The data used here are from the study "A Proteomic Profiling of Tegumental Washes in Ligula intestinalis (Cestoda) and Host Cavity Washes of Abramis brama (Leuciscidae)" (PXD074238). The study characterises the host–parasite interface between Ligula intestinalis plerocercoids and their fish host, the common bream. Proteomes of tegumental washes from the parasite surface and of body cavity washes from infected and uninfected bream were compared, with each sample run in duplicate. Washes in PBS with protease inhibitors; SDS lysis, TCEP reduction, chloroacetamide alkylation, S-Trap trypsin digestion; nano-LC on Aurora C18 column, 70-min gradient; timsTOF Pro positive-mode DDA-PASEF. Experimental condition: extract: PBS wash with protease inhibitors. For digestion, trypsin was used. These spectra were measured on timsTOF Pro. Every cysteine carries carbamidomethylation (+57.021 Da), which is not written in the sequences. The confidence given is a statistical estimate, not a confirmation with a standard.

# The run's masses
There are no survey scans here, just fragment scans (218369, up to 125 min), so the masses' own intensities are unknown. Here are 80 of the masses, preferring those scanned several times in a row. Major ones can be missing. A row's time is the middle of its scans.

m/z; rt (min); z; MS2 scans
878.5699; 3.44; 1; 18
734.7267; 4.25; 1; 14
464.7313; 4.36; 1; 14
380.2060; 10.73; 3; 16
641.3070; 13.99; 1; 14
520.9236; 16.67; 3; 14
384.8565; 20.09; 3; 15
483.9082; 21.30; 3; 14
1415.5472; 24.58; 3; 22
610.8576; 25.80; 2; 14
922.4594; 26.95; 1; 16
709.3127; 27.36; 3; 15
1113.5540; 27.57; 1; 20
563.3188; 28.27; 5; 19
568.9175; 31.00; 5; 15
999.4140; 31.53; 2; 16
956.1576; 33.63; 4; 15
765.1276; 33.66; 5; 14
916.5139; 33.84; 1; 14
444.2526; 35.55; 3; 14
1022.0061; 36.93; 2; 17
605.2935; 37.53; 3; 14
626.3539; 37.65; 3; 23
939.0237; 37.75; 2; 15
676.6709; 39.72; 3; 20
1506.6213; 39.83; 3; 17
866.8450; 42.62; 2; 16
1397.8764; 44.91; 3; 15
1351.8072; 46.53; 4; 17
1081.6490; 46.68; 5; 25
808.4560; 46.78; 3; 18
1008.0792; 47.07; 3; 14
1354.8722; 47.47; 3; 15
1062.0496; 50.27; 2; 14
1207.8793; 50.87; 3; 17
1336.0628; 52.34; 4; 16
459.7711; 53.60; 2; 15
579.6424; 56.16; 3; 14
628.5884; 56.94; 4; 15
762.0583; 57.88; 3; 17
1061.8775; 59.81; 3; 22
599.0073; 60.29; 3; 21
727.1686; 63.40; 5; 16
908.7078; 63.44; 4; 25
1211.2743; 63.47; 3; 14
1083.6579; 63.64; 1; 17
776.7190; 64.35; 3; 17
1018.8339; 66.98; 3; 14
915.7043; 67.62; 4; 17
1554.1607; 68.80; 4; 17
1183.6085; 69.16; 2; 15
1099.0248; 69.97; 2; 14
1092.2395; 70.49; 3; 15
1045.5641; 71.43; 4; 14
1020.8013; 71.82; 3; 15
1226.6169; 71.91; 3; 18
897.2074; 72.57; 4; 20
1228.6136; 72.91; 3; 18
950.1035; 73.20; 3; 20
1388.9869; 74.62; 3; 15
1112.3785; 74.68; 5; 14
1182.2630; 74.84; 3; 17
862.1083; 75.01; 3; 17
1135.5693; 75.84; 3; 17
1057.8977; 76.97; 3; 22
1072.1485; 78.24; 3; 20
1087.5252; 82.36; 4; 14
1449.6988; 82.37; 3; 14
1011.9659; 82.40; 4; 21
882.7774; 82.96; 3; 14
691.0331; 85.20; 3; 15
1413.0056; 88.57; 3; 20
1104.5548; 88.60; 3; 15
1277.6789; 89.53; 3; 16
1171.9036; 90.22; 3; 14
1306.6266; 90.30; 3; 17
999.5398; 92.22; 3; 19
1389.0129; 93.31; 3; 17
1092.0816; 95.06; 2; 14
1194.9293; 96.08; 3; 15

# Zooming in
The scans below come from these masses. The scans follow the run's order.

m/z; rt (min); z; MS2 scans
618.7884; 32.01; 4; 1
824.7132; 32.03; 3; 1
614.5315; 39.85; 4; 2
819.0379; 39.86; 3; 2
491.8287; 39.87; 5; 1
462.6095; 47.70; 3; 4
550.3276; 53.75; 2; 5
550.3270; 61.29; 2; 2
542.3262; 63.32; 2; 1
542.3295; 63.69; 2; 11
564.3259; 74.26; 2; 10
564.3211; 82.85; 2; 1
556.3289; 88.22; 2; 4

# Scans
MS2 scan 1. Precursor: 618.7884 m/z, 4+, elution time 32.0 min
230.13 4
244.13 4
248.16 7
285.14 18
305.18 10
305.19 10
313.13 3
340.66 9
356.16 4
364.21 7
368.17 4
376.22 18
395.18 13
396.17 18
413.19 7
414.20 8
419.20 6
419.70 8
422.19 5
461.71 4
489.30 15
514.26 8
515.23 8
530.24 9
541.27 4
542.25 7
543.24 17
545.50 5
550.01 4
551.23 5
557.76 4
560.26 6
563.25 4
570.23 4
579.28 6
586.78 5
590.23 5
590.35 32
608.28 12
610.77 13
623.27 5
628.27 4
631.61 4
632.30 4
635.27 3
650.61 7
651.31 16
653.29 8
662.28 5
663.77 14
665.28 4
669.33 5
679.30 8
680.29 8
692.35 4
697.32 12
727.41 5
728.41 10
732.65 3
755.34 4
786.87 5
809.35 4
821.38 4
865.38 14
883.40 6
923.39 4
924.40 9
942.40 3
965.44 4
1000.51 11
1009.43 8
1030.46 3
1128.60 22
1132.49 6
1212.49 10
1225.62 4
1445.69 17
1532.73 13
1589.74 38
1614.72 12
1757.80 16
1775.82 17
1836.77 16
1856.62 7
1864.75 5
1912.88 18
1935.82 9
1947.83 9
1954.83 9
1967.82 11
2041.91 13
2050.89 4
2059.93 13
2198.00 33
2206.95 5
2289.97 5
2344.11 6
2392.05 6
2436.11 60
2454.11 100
Peak labels: {"248.16": "y2 +TK", "305.18": "y3 +G", "376.22": "y4 +A", "489.30": "y5 +I", "590.35": "y6 +T", "727.41": "y7 +H", "364.21": "y7 2+", "1000.51": "y10 +GSE", "1128.60": "y11 +K", "1445.69": "y14 +SDD", "1532.73": "y15 +S", "1589.74": "y16 +G", "1775.82": "y17 +W", "1912.88": "y18 +H", "2059.93": "y19 +F", "550.01": "y20 4+ +H", "2344.11": "y21 +F", "586.78": "y21 4+", "413.19": "b3 +QFH", "560.26": "b4 +F", "697.32": "b5 +H", "883.40": "b6 +W", "557.76": "b9 2+ +GSS", "628.27": "b16 3+", "1225.62": "y12-H2O", "786.87": "y16-NH3 2+", "1757.80": "y17-H2O", "2041.91": "y19-H2O", "395.18": "b3-H2O", "396.17": "b3-NH3", "542.25": "b4-H2O", "543.24": "b4-NH3", "679.30": "b5-H2O", "680.29": "b5-NH3", "340.66": "b5-NH3 2+", "865.38": "b6-H2O", "923.39": "b7-NH3", "461.71": "b7-H2O 2+", "1009.43": "b8-H2O", "1212.49": "b10-NH3", "663.77": "b11-H2O 2+", "1864.75": "b16-H2O", "2206.95": "b20-H2O", "669.33": "a5", "244.13": "DK internal", "285.14": "FH internal", "422.19": "HFH internal", "608.28": "HFHW internal"}
Putative peptide: QFHFHWGSSDDKGSEHTIAGTK
Assignment confidence: confident, 99%

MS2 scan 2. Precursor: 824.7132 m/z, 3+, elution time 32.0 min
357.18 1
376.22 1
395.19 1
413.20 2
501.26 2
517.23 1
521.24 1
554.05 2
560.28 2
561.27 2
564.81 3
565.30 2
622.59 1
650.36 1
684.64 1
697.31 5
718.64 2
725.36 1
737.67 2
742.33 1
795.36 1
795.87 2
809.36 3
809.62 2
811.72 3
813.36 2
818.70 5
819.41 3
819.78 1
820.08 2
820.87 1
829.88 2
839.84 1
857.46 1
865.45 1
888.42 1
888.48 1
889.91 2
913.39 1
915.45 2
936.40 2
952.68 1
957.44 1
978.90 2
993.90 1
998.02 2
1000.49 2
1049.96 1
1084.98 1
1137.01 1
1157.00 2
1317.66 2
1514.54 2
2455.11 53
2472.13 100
The same neutral mass as scan 1, at another charge and at about the same time. Shared peaks include scan 1's b3, b5, y4 and y10.
Peak labels: {"376.22": "y4", "1000.49": "y10", "564.81": "y11 2+ +K", "795.36": "y16 2+", "888.42": "y17 2+ +W", "413.20": "b3 +QFH", "697.31": "b5 +FH", "395.19": "b3-H2O", "818.70": "precursor-H2O 3+", "2472.13": "precursor"}
Putative peptide: QFHFHWGSSDDKGSEHTIAGTK
Assignment confidence: fairly confident, 90%

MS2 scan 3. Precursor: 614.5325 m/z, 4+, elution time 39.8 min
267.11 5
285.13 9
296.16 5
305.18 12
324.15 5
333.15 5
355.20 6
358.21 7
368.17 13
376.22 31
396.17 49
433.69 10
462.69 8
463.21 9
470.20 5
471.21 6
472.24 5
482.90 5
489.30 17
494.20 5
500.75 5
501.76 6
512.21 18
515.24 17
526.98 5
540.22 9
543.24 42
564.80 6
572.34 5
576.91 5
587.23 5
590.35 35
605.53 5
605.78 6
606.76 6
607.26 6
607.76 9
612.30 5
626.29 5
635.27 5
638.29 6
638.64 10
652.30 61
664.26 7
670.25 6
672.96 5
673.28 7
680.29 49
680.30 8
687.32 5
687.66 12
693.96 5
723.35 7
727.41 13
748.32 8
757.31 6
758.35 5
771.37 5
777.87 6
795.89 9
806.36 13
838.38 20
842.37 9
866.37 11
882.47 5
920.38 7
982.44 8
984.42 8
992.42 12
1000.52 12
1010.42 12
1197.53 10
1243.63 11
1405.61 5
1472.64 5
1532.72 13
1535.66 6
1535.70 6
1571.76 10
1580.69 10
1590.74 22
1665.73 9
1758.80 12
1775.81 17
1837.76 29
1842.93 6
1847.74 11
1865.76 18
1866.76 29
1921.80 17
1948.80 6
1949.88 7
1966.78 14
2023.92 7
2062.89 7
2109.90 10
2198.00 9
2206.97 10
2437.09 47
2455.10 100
Relative to scan 2, this peptide measures about 17.02 Da lighter. Recurring here: that scan's y4 and y11 2+. Shifted by that mass: that scan's b5 to 680.29.
Peak labels: {"305.18": "y3 +GTK", "376.22": "y4 +A", "489.30": "y5 +I", "590.35": "y6 +T", "727.41": "y7 +H", "472.24": "y9 2+ +SE", "1000.52": "y10 +G", "500.75": "y10 2+", "564.80": "y11 2+ +K", "1243.63": "y12 +D", "723.35": "y14 2+ +SD", "1532.72": "y15 +S", "1775.81": "y17 +WG", "638.29": "y18 3+ +H", "687.32": "y19 3+ +F", "396.17": "b3 +(pyro)-QFH", "543.24": "b4 +F", "680.29": "b5 +H", "866.37": "b6 +W", "433.69": "b6 2+", "1010.42": "b8 +GS", "606.76": "b10 2+ +SD", "664.26": "b11 2+ +D", "576.91": "b15 3+", "1865.76": "b16 +H", "1966.78": "b17 +T", "358.21": "y4-H2O", "572.34": "y6-H2O", "355.20": "y7-H2O 2+", "758.35": "y15-NH3 2+", "1758.80": "y17-NH3", "992.42": "b8-H2O", "540.22": "b9-H2O 2+", "1847.74": "b16-H2O", "1948.80": "b17-H2O", "2062.89": "b18-NH3", "368.17": "a3", "515.24": "a4", "652.30": "a5", "838.38": "a6", "1837.76": "a16", "2455.10": "precursor", "285.13": "FH internal", "324.15": "HW internal", "607.26": "b10 2+ isotope", "607.76": "b10 2+ 2nd isotope", "1866.76": "b16 isotope"}
Putative peptide: (pyro)-QFHFHWGSSDDKGSEHTIAGTK
Assignment confidence: confident, 99%

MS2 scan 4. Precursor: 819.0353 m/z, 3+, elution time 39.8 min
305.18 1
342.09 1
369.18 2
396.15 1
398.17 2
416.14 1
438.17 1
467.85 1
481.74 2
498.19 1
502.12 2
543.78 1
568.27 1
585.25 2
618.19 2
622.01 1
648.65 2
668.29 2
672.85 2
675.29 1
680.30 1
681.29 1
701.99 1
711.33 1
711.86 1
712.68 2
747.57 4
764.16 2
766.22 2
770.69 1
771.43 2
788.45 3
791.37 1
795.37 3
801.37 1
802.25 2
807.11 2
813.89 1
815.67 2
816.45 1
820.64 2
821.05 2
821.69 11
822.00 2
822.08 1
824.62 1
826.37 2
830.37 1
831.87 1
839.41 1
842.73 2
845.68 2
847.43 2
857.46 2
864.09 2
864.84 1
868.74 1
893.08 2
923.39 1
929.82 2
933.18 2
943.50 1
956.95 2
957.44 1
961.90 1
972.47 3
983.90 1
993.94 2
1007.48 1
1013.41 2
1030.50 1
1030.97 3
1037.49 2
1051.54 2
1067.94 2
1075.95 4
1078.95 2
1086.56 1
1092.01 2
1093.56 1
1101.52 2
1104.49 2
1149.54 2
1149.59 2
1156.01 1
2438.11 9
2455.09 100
Peak labels: {"305.18": "y3 +GTK", "943.50": "y9", "795.37": "y16 2+", "956.95": "y18 2+ +HW", "680.30": "b5", "923.39": "b7 +WG", "864.84": "b15 2+", "983.90": "b17 2+ +HT", "1075.95": "b19 2+ +IA", "1104.49": "b20 2+ +G", "2455.09": "precursor"}
Putative peptide: (pyro)-QFHFHWGSSDDKGSEHTIAGTK
Assignment confidence: fairly confident, 90%

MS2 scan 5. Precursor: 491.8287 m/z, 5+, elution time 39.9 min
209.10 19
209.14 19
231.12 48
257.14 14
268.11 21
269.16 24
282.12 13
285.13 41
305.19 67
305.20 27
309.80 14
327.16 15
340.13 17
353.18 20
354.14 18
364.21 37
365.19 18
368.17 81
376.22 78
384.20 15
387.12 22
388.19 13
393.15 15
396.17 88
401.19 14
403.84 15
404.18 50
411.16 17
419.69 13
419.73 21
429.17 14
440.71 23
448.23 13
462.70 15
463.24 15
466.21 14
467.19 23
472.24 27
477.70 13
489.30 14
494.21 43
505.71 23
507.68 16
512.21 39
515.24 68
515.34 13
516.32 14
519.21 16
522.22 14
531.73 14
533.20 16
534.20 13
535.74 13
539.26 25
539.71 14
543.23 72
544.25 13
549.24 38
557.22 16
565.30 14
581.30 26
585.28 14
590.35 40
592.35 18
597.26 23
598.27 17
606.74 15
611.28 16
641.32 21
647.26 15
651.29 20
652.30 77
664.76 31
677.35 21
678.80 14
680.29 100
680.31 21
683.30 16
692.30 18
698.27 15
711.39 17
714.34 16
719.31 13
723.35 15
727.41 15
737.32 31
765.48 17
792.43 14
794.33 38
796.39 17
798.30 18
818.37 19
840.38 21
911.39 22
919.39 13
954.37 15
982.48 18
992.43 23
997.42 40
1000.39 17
The same neutral mass as scan 3, in a different charge state and at about the same time. Recurring here: scan 3's b4, b5, y4, y5, y6, y7, y9 2+ and y14 2+.
Peak labels: {"376.22": "y4", "489.30": "y5 +I", "590.35": "y6 +T", "727.41": "y7 +H", "364.21": "y7 2+", "472.24": "y9 2+ +SE", "723.35": "y14 2+", "396.17": "b3 +(pyro)-QFH", "543.23": "b4 +F", "680.29": "b5 +H", "505.71": "b8 2+ +WGS", "549.24": "b9 2+ +S", "606.74": "b10 2+ +D", "419.73": "y8-H2O 2+", "463.24": "y9-H2O 2+", "982.48": "y10-H2O", "714.34": "y14-H2O 2+", "992.43": "b8-H2O", "719.31": "b12-H2O 2+", "368.17": "a3", "515.24": "a4", "652.30": "a5", "354.14": "SEH internal", "411.16": "GSEH internal"}
Putative peptide: (pyro)-QFHFHWGSSDDKGSEHTIAGTK
Assignment confidence: confident, 99%

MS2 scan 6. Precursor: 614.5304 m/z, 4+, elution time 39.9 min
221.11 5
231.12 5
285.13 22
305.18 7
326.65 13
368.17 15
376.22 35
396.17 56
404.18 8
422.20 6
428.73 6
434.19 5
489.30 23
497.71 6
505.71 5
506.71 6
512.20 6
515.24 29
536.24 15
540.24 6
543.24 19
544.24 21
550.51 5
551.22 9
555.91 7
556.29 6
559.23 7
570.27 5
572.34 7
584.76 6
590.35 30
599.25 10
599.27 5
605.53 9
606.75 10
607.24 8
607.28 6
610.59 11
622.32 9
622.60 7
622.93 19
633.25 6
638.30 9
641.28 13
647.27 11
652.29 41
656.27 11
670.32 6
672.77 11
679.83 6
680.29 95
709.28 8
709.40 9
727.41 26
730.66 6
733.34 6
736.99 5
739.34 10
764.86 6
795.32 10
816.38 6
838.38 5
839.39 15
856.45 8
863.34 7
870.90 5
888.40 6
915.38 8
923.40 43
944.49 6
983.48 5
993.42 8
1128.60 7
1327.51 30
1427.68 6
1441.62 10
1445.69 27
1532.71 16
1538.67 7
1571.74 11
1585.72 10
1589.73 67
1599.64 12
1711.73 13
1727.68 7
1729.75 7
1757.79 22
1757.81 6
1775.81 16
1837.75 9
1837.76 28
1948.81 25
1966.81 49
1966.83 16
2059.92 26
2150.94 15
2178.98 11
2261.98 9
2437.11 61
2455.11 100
The same precursor as scan 3 and at about the same time. The peaks in common include scan 3's y3, y4, y5, y6, y7, y15, y17 and y18 3+.
Peak labels: {"305.18": "y3 +GTK", "376.22": "y4 +A", "489.30": "y5 +I", "590.35": "y6 +T", "727.41": "y7 +H", "856.45": "y8 +E", "428.73": "y8 2+", "1128.60": "y11 +KGS", "622.32": "y12 2+ +D", "679.83": "y13 2+ +D", "1445.69": "y14 +S", "1532.71": "y15 +S", "1589.73": "y16 +G", "1775.81": "y17 +W", "888.40": "y17 2+", "638.30": "y18 3+ +H", "2059.92": "y19 +F", "396.17": "b3 +(pyro)-QFH", "543.24": "b4 +F", "680.29": "b5 +H", "923.40": "b7 +WG", "505.71": "b8 2+ +S", "606.75": "b10 2+ +SD", "1327.51": "b11 +D", "1599.64": "b14 +KGS", "622.60": "b16 3+ +EH", "1966.81": "b17 +T", "656.27": "b17 3+", "2150.94": "b19 +IA", "572.34": "y6-H2O", "709.40": "y7-H2O", "983.48": "y10-NH3", "556.29": "y11-NH3 2+", "1427.68": "y14-H2O", "1571.74": "y16-H2O", "1757.81": "y17-H2O", "2178.98": "y20-H2O", "993.42": "b8-NH3", "540.24": "b9-H2O 2+", "1948.81": "b17-H2O", "231.12": "a2", "368.17": "a3", "515.24": "a4", "652.29": "a5", "2455.11": "precursor", "285.13": "FH internal"}
Putative peptide: (pyro)-QFHFHWGSSDDKGSEHTIAGTK
Assignment confidence: confident, 99%

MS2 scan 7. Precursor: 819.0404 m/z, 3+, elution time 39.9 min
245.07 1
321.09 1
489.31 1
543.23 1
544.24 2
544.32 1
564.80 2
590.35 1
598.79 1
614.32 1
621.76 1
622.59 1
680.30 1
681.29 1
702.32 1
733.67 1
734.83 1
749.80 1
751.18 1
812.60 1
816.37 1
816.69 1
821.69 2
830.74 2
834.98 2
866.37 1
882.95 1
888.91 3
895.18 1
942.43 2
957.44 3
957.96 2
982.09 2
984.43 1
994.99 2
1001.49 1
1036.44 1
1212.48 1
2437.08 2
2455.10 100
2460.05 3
The same neutral mass as scan 3, at another charge and at about the same time. Shared peaks include that scan's b4, b5, b6, y5, y6 and y11 2+.
Peak labels: {"489.31": "y5", "590.35": "y6 +T", "564.80": "y11 2+", "543.23": "b4", "680.30": "b5 +H", "866.37": "b6 +W", "1212.48": "b10", "2455.10": "precursor"}
Putative peptide: (pyro)-QFHFHWGSSDDKGSEHTIAGTK
Assignment confidence: fairly confident, 90%

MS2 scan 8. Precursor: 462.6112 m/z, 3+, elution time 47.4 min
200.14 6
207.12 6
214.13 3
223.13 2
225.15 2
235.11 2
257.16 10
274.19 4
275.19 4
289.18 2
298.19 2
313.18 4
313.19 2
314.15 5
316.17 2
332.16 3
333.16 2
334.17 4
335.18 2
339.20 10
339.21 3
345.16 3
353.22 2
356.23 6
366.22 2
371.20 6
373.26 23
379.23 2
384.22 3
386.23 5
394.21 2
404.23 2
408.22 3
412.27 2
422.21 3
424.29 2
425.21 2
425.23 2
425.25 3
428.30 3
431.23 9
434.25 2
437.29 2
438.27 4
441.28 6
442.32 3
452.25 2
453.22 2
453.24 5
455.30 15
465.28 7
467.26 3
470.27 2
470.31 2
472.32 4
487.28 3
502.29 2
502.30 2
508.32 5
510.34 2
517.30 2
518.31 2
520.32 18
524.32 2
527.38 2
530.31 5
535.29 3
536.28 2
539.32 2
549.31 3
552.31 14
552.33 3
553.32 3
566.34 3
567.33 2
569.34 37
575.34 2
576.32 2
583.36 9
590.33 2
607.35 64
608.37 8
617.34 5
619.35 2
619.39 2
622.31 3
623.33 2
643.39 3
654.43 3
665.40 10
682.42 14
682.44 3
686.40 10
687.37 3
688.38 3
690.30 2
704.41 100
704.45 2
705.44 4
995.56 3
Peak labels: {"274.19": "y2 +VR", "373.26": "y3 +V", "520.32": "y4 +F", "607.35": "y5 +S", "704.41": "y6 +P", "257.16": "b2 +KQ", "356.23": "b3 +V", "455.30": "b4 +V", "569.34": "b5 +N", "682.42": "b6 +I", "590.33": "y5-NH3", "686.40": "y6-H2O", "687.37": "y6-NH3", "339.20": "b3-NH3", "437.29": "b4-H2O", "438.27": "b4-NH3", "552.31": "b5-NH3", "665.40": "b6-NH3", "425.25": "b8-NH3 2+", "995.56": "b9-H2O", "654.43": "a6", "235.11": "SF internal", "334.17": "SFV internal", "431.23": "PSFV internal"}
Putative peptide: KQVVNIPSFVVR
Assignment confidence: confident, 99%

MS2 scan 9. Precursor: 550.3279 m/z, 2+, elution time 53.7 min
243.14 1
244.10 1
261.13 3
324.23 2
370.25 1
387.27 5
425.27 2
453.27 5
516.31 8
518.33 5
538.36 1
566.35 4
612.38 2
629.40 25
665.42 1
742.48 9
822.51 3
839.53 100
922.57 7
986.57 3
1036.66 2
Peak labels: {"516.31": "y4", "629.40": "y5 +I", "742.48": "y6 +L", "839.53": "y7 +P", "986.57": "y8 +M(ox)", "261.13": "b2 +IM(ox)", "612.38": "y5-NH3", "822.51": "y7-NH3", "922.57": "y8-CH4SO", "518.33": "precursor-CH4SO 2+", "324.23": "PLI internal", "566.35": "PLIIE internal", "665.42": "PLIIEV internal"}
Putative peptide: IM(ox)PLIIEVR
Assignment confidence: confident, 98%

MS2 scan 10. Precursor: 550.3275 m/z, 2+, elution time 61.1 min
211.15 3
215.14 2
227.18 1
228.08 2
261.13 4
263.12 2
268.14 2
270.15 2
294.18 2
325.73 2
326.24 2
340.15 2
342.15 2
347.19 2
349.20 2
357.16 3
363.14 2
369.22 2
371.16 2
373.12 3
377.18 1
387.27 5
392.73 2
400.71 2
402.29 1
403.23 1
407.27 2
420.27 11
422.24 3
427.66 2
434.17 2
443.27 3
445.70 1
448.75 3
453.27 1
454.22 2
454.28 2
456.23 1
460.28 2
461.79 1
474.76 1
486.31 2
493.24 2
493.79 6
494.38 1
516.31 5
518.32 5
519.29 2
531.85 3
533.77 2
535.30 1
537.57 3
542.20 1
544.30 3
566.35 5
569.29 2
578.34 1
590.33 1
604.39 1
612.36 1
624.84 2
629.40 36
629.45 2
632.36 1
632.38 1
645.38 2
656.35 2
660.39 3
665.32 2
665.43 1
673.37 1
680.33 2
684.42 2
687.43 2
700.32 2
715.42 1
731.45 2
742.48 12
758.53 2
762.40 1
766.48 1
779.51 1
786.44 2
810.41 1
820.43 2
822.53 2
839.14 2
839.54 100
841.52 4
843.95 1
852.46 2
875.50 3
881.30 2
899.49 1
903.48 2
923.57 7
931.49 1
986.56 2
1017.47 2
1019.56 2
The same precursor as scan 9, but 7 min later. Shared peaks include that scan's b2, y4, y5, y6, y7 and y8.
Peak labels: {"403.23": "y3 +EVR", "516.31": "y4 +I", "629.40": "y5 +I", "742.48": "y6 +L", "839.54": "y7 +P", "420.27": "y7 2+", "986.56": "y8 +M(ox)", "493.79": "y8 2+", "261.13": "b2 +IM(ox)", "612.36": "y5-NH3", "461.79": "y8-CH4SO 2+", "294.18": "b3-CH4SO", "227.18": "LI internal", "566.35": "PLIIE internal"}
Putative peptide: IM(ox)PLIIEVR
Assignment confidence: confident, 98%

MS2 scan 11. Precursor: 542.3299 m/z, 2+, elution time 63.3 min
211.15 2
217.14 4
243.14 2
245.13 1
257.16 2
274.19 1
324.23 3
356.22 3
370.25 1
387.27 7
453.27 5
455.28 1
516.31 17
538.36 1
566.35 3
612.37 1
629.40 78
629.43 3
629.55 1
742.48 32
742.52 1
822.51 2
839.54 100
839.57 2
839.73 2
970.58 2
Compared with scan 10, the neutral mass is about 16.00 Da lighter. Recurring here: scan 10's y4, y5, y6 and y7. Shifted by that mass: scan 10's b2 to 245.13, y8 to 970.58.
Peak labels: {"274.19": "y2 +VR", "516.31": "y4 +IE", "629.40": "y5 +I", "742.48": "y6 +L", "839.54": "y7 +P", "970.58": "y8 +M", "245.13": "b2 +IM", "257.16": "y2-NH3", "612.37": "y5-NH3", "822.51": "y7-NH3", "324.23": "PLI internal", "356.22": "IIE internal", "566.35": "PLIIE internal"}
Putative peptide: IMPLIIEVR
Assignment confidence: fairly confident, 90%
Not ruled out: IMPLIEIVR - doubtful, 5%
These differ by one swap of neighbours.

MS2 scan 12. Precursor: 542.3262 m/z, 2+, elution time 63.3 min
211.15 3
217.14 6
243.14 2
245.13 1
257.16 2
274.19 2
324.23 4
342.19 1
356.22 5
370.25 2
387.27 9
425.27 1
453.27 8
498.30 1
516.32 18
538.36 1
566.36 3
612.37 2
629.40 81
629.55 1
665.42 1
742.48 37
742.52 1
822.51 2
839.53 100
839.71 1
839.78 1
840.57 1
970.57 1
Same precursor as scan 11 and at about the same time. Shared peaks include that scan's b2, y2, y4, y5, y6, y7 and y8.
Peak labels: {"274.19": "y2 +VR", "516.32": "y4 +IE", "629.40": "y5 +I", "742.48": "y6 +L", "839.53": "y7 +P", "970.57": "y8 +M", "245.13": "b2 +IM", "342.19": "b3 +P", "257.16": "y2-NH3", "498.30": "y4-H2O", "612.37": "y5-NH3", "822.51": "y7-NH3", "217.14": "a2", "324.23": "PLI internal", "356.22": "IIE internal", "566.36": "PLIIE internal", "665.42": "PLIIEV internal"}
Putative peptide: IMPLIIEVR
Assignment confidence: leaning, 80%
Not ruled out: IMPLIEIVR - doubtful, 10%
These differ by one swap of neighbours.

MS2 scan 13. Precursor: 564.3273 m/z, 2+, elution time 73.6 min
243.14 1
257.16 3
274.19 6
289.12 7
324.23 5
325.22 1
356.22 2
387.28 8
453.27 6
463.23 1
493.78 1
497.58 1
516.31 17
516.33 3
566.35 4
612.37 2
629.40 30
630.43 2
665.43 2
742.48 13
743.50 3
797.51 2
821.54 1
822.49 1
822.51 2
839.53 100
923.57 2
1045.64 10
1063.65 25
Compared with scan 9, this peptide measures about 28.00 Da heavier. Recurring here: scan 9's y4, y5, y6 and y7. Moved by the same mass: scan 9's b2 to 289.12.
Peak labels: {"274.19": "y2 +VR", "516.31": "y4 +IE", "629.40": "y5 +I", "742.48": "y6 +L", "839.53": "y7 +P", "289.12": "b2 +(fo)-IM(ox)", "257.16": "y2-NH3", "612.37": "y5-NH3", "822.51": "y7-NH3", "566.35": "PLIIE internal"}
Putative peptide: (fo)-IM(ox)PLIIEVR
Assignment confidence: fairly confident, 85%

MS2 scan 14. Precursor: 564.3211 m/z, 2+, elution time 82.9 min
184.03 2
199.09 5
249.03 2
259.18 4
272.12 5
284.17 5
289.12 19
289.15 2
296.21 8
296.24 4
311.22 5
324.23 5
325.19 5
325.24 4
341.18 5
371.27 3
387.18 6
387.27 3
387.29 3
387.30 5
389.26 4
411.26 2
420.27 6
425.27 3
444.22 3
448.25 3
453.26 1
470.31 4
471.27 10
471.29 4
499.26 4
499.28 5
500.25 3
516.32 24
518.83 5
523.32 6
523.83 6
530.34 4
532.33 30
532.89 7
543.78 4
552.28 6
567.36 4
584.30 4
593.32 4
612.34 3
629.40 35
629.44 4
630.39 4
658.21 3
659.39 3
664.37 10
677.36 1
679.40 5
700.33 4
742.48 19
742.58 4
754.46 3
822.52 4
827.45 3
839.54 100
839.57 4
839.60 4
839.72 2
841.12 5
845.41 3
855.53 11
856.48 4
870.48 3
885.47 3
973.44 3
Same precursor as scan 13, but 9 min later. The peaks in common include that scan's b2, y4, y5, y6 and y7.
Peak labels: {"516.32": "y4", "629.40": "y5 +I", "742.48": "y6 +L", "839.54": "y7 +P", "420.27": "y7 2+", "289.12": "b2 +(fo)-IM(ox)", "499.26": "b4 +PL", "612.34": "b5 +I", "822.52": "y7-NH3", "532.33": "precursor-CH4SO 2+"}
Putative peptide: (fo)-IM(ox)PLIIEVR
Assignment confidence: fairly confident, 85%

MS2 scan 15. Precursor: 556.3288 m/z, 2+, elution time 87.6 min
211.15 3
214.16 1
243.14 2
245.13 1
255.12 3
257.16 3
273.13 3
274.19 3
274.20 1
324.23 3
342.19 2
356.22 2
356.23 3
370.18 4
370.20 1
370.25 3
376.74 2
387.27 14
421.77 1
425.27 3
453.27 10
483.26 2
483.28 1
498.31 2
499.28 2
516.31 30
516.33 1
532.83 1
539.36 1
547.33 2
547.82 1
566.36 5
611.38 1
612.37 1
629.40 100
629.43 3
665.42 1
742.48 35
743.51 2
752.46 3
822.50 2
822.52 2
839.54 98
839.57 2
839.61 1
Compared with scan 14, the neutral mass is about 15.98 Da lighter. The peaks in common include scan 14's y4, y5, y6 and y7. Shifted by that mass: that scan's b4 to 483.26.
Peak labels: {"274.19": "y2 +VR", "516.31": "y4 +IE", "629.40": "y5 +I", "742.48": "y6 +L", "839.54": "y7 +P", "370.18": "b3 +(fo)-IMP", "483.26": "b4 +L", "257.16": "y2-NH3", "498.31": "y4-H2O", "611.38": "y5-H2O", "612.37": "y5-NH3", "822.50": "y7-NH3", "255.12": "b2-H2O", "245.13": "a2", "342.19": "a3", "547.33": "precursor-H2O 2+", "547.82": "precursor-NH3 2+", "211.15": "PL internal", "243.14": "IE internal", "324.23": "PLI internal", "356.22": "IIE internal", "566.36": "PLIIE internal", "665.42": "PLIIEV internal"}
Putative peptide: (fo)-IMPLIIEVR
Assignment confidence: tentative, 60%
Not ruled out: (fo)-IMPLIEIVR - doubtful, 30%
These differ by one swap of neighbours.

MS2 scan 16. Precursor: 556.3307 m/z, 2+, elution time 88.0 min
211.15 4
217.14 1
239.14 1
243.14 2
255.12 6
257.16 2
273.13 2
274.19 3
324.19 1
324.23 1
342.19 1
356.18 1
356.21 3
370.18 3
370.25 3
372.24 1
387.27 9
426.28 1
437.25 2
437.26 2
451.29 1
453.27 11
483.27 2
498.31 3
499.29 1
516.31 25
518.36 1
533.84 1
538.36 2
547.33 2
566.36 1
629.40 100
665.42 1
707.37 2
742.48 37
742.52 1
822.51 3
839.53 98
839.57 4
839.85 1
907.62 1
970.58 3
Relative to scan 14, this peptide measures about 15.98 Da lighter. Recurring here: that scan's y4, y5, y6 and y7. Moved by the same mass: scan 14's b4 to 483.27.
Peak labels: {"274.19": "y2 +VR", "516.31": "y4 +IE", "629.40": "y5 +I", "742.48": "y6 +L", "839.53": "y7 +P", "970.58": "y8 +M", "273.13": "b2 +(fo)-IM", "370.18": "b3 +P", "483.27": "b4 +L", "257.16": "y2-NH3", "498.31": "y4-H2O", "499.29": "y4-NH3", "822.51": "y7-NH3", "342.19": "a3", "547.33": "precursor-H2O 2+", "324.23": "PLI internal", "665.42": "PLIIEV internal"}
Putative peptide: (fo)-IMPLIIEVR
Assignment confidence: leaning, 65%
Not ruled out: (fo)-IMPLIEIVR - doubtful, 25%
These differ by one swap of neighbours.

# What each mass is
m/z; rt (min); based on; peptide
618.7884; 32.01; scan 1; QFHFHWGSSDDKGSEHTIAGTK
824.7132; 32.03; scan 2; QFHFHWGSSDDKGSEHTIAGTK
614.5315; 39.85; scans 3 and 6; (pyro)-QFHFHWGSSDDKGSEHTIAGTK
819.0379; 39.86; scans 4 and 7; (pyro)-QFHFHWGSSDDKGSEHTIAGTK
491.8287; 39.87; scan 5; (pyro)-QFHFHWGSSDDKGSEHTIAGTK
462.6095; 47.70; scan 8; KQVVNIPSFVVR
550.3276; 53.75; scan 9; IM(ox)PLIIEVR
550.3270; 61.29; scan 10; IM(ox)PLIIEVR
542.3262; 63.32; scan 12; IMPLIIEVR (uncertain)
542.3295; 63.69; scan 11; IMPLIIEVR
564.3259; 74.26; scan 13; (fo)-IM(ox)PLIIEVR
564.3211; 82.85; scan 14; (fo)-IM(ox)PLIIEVR
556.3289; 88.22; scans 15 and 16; (fo)-IMPLIIEVR (uncertain)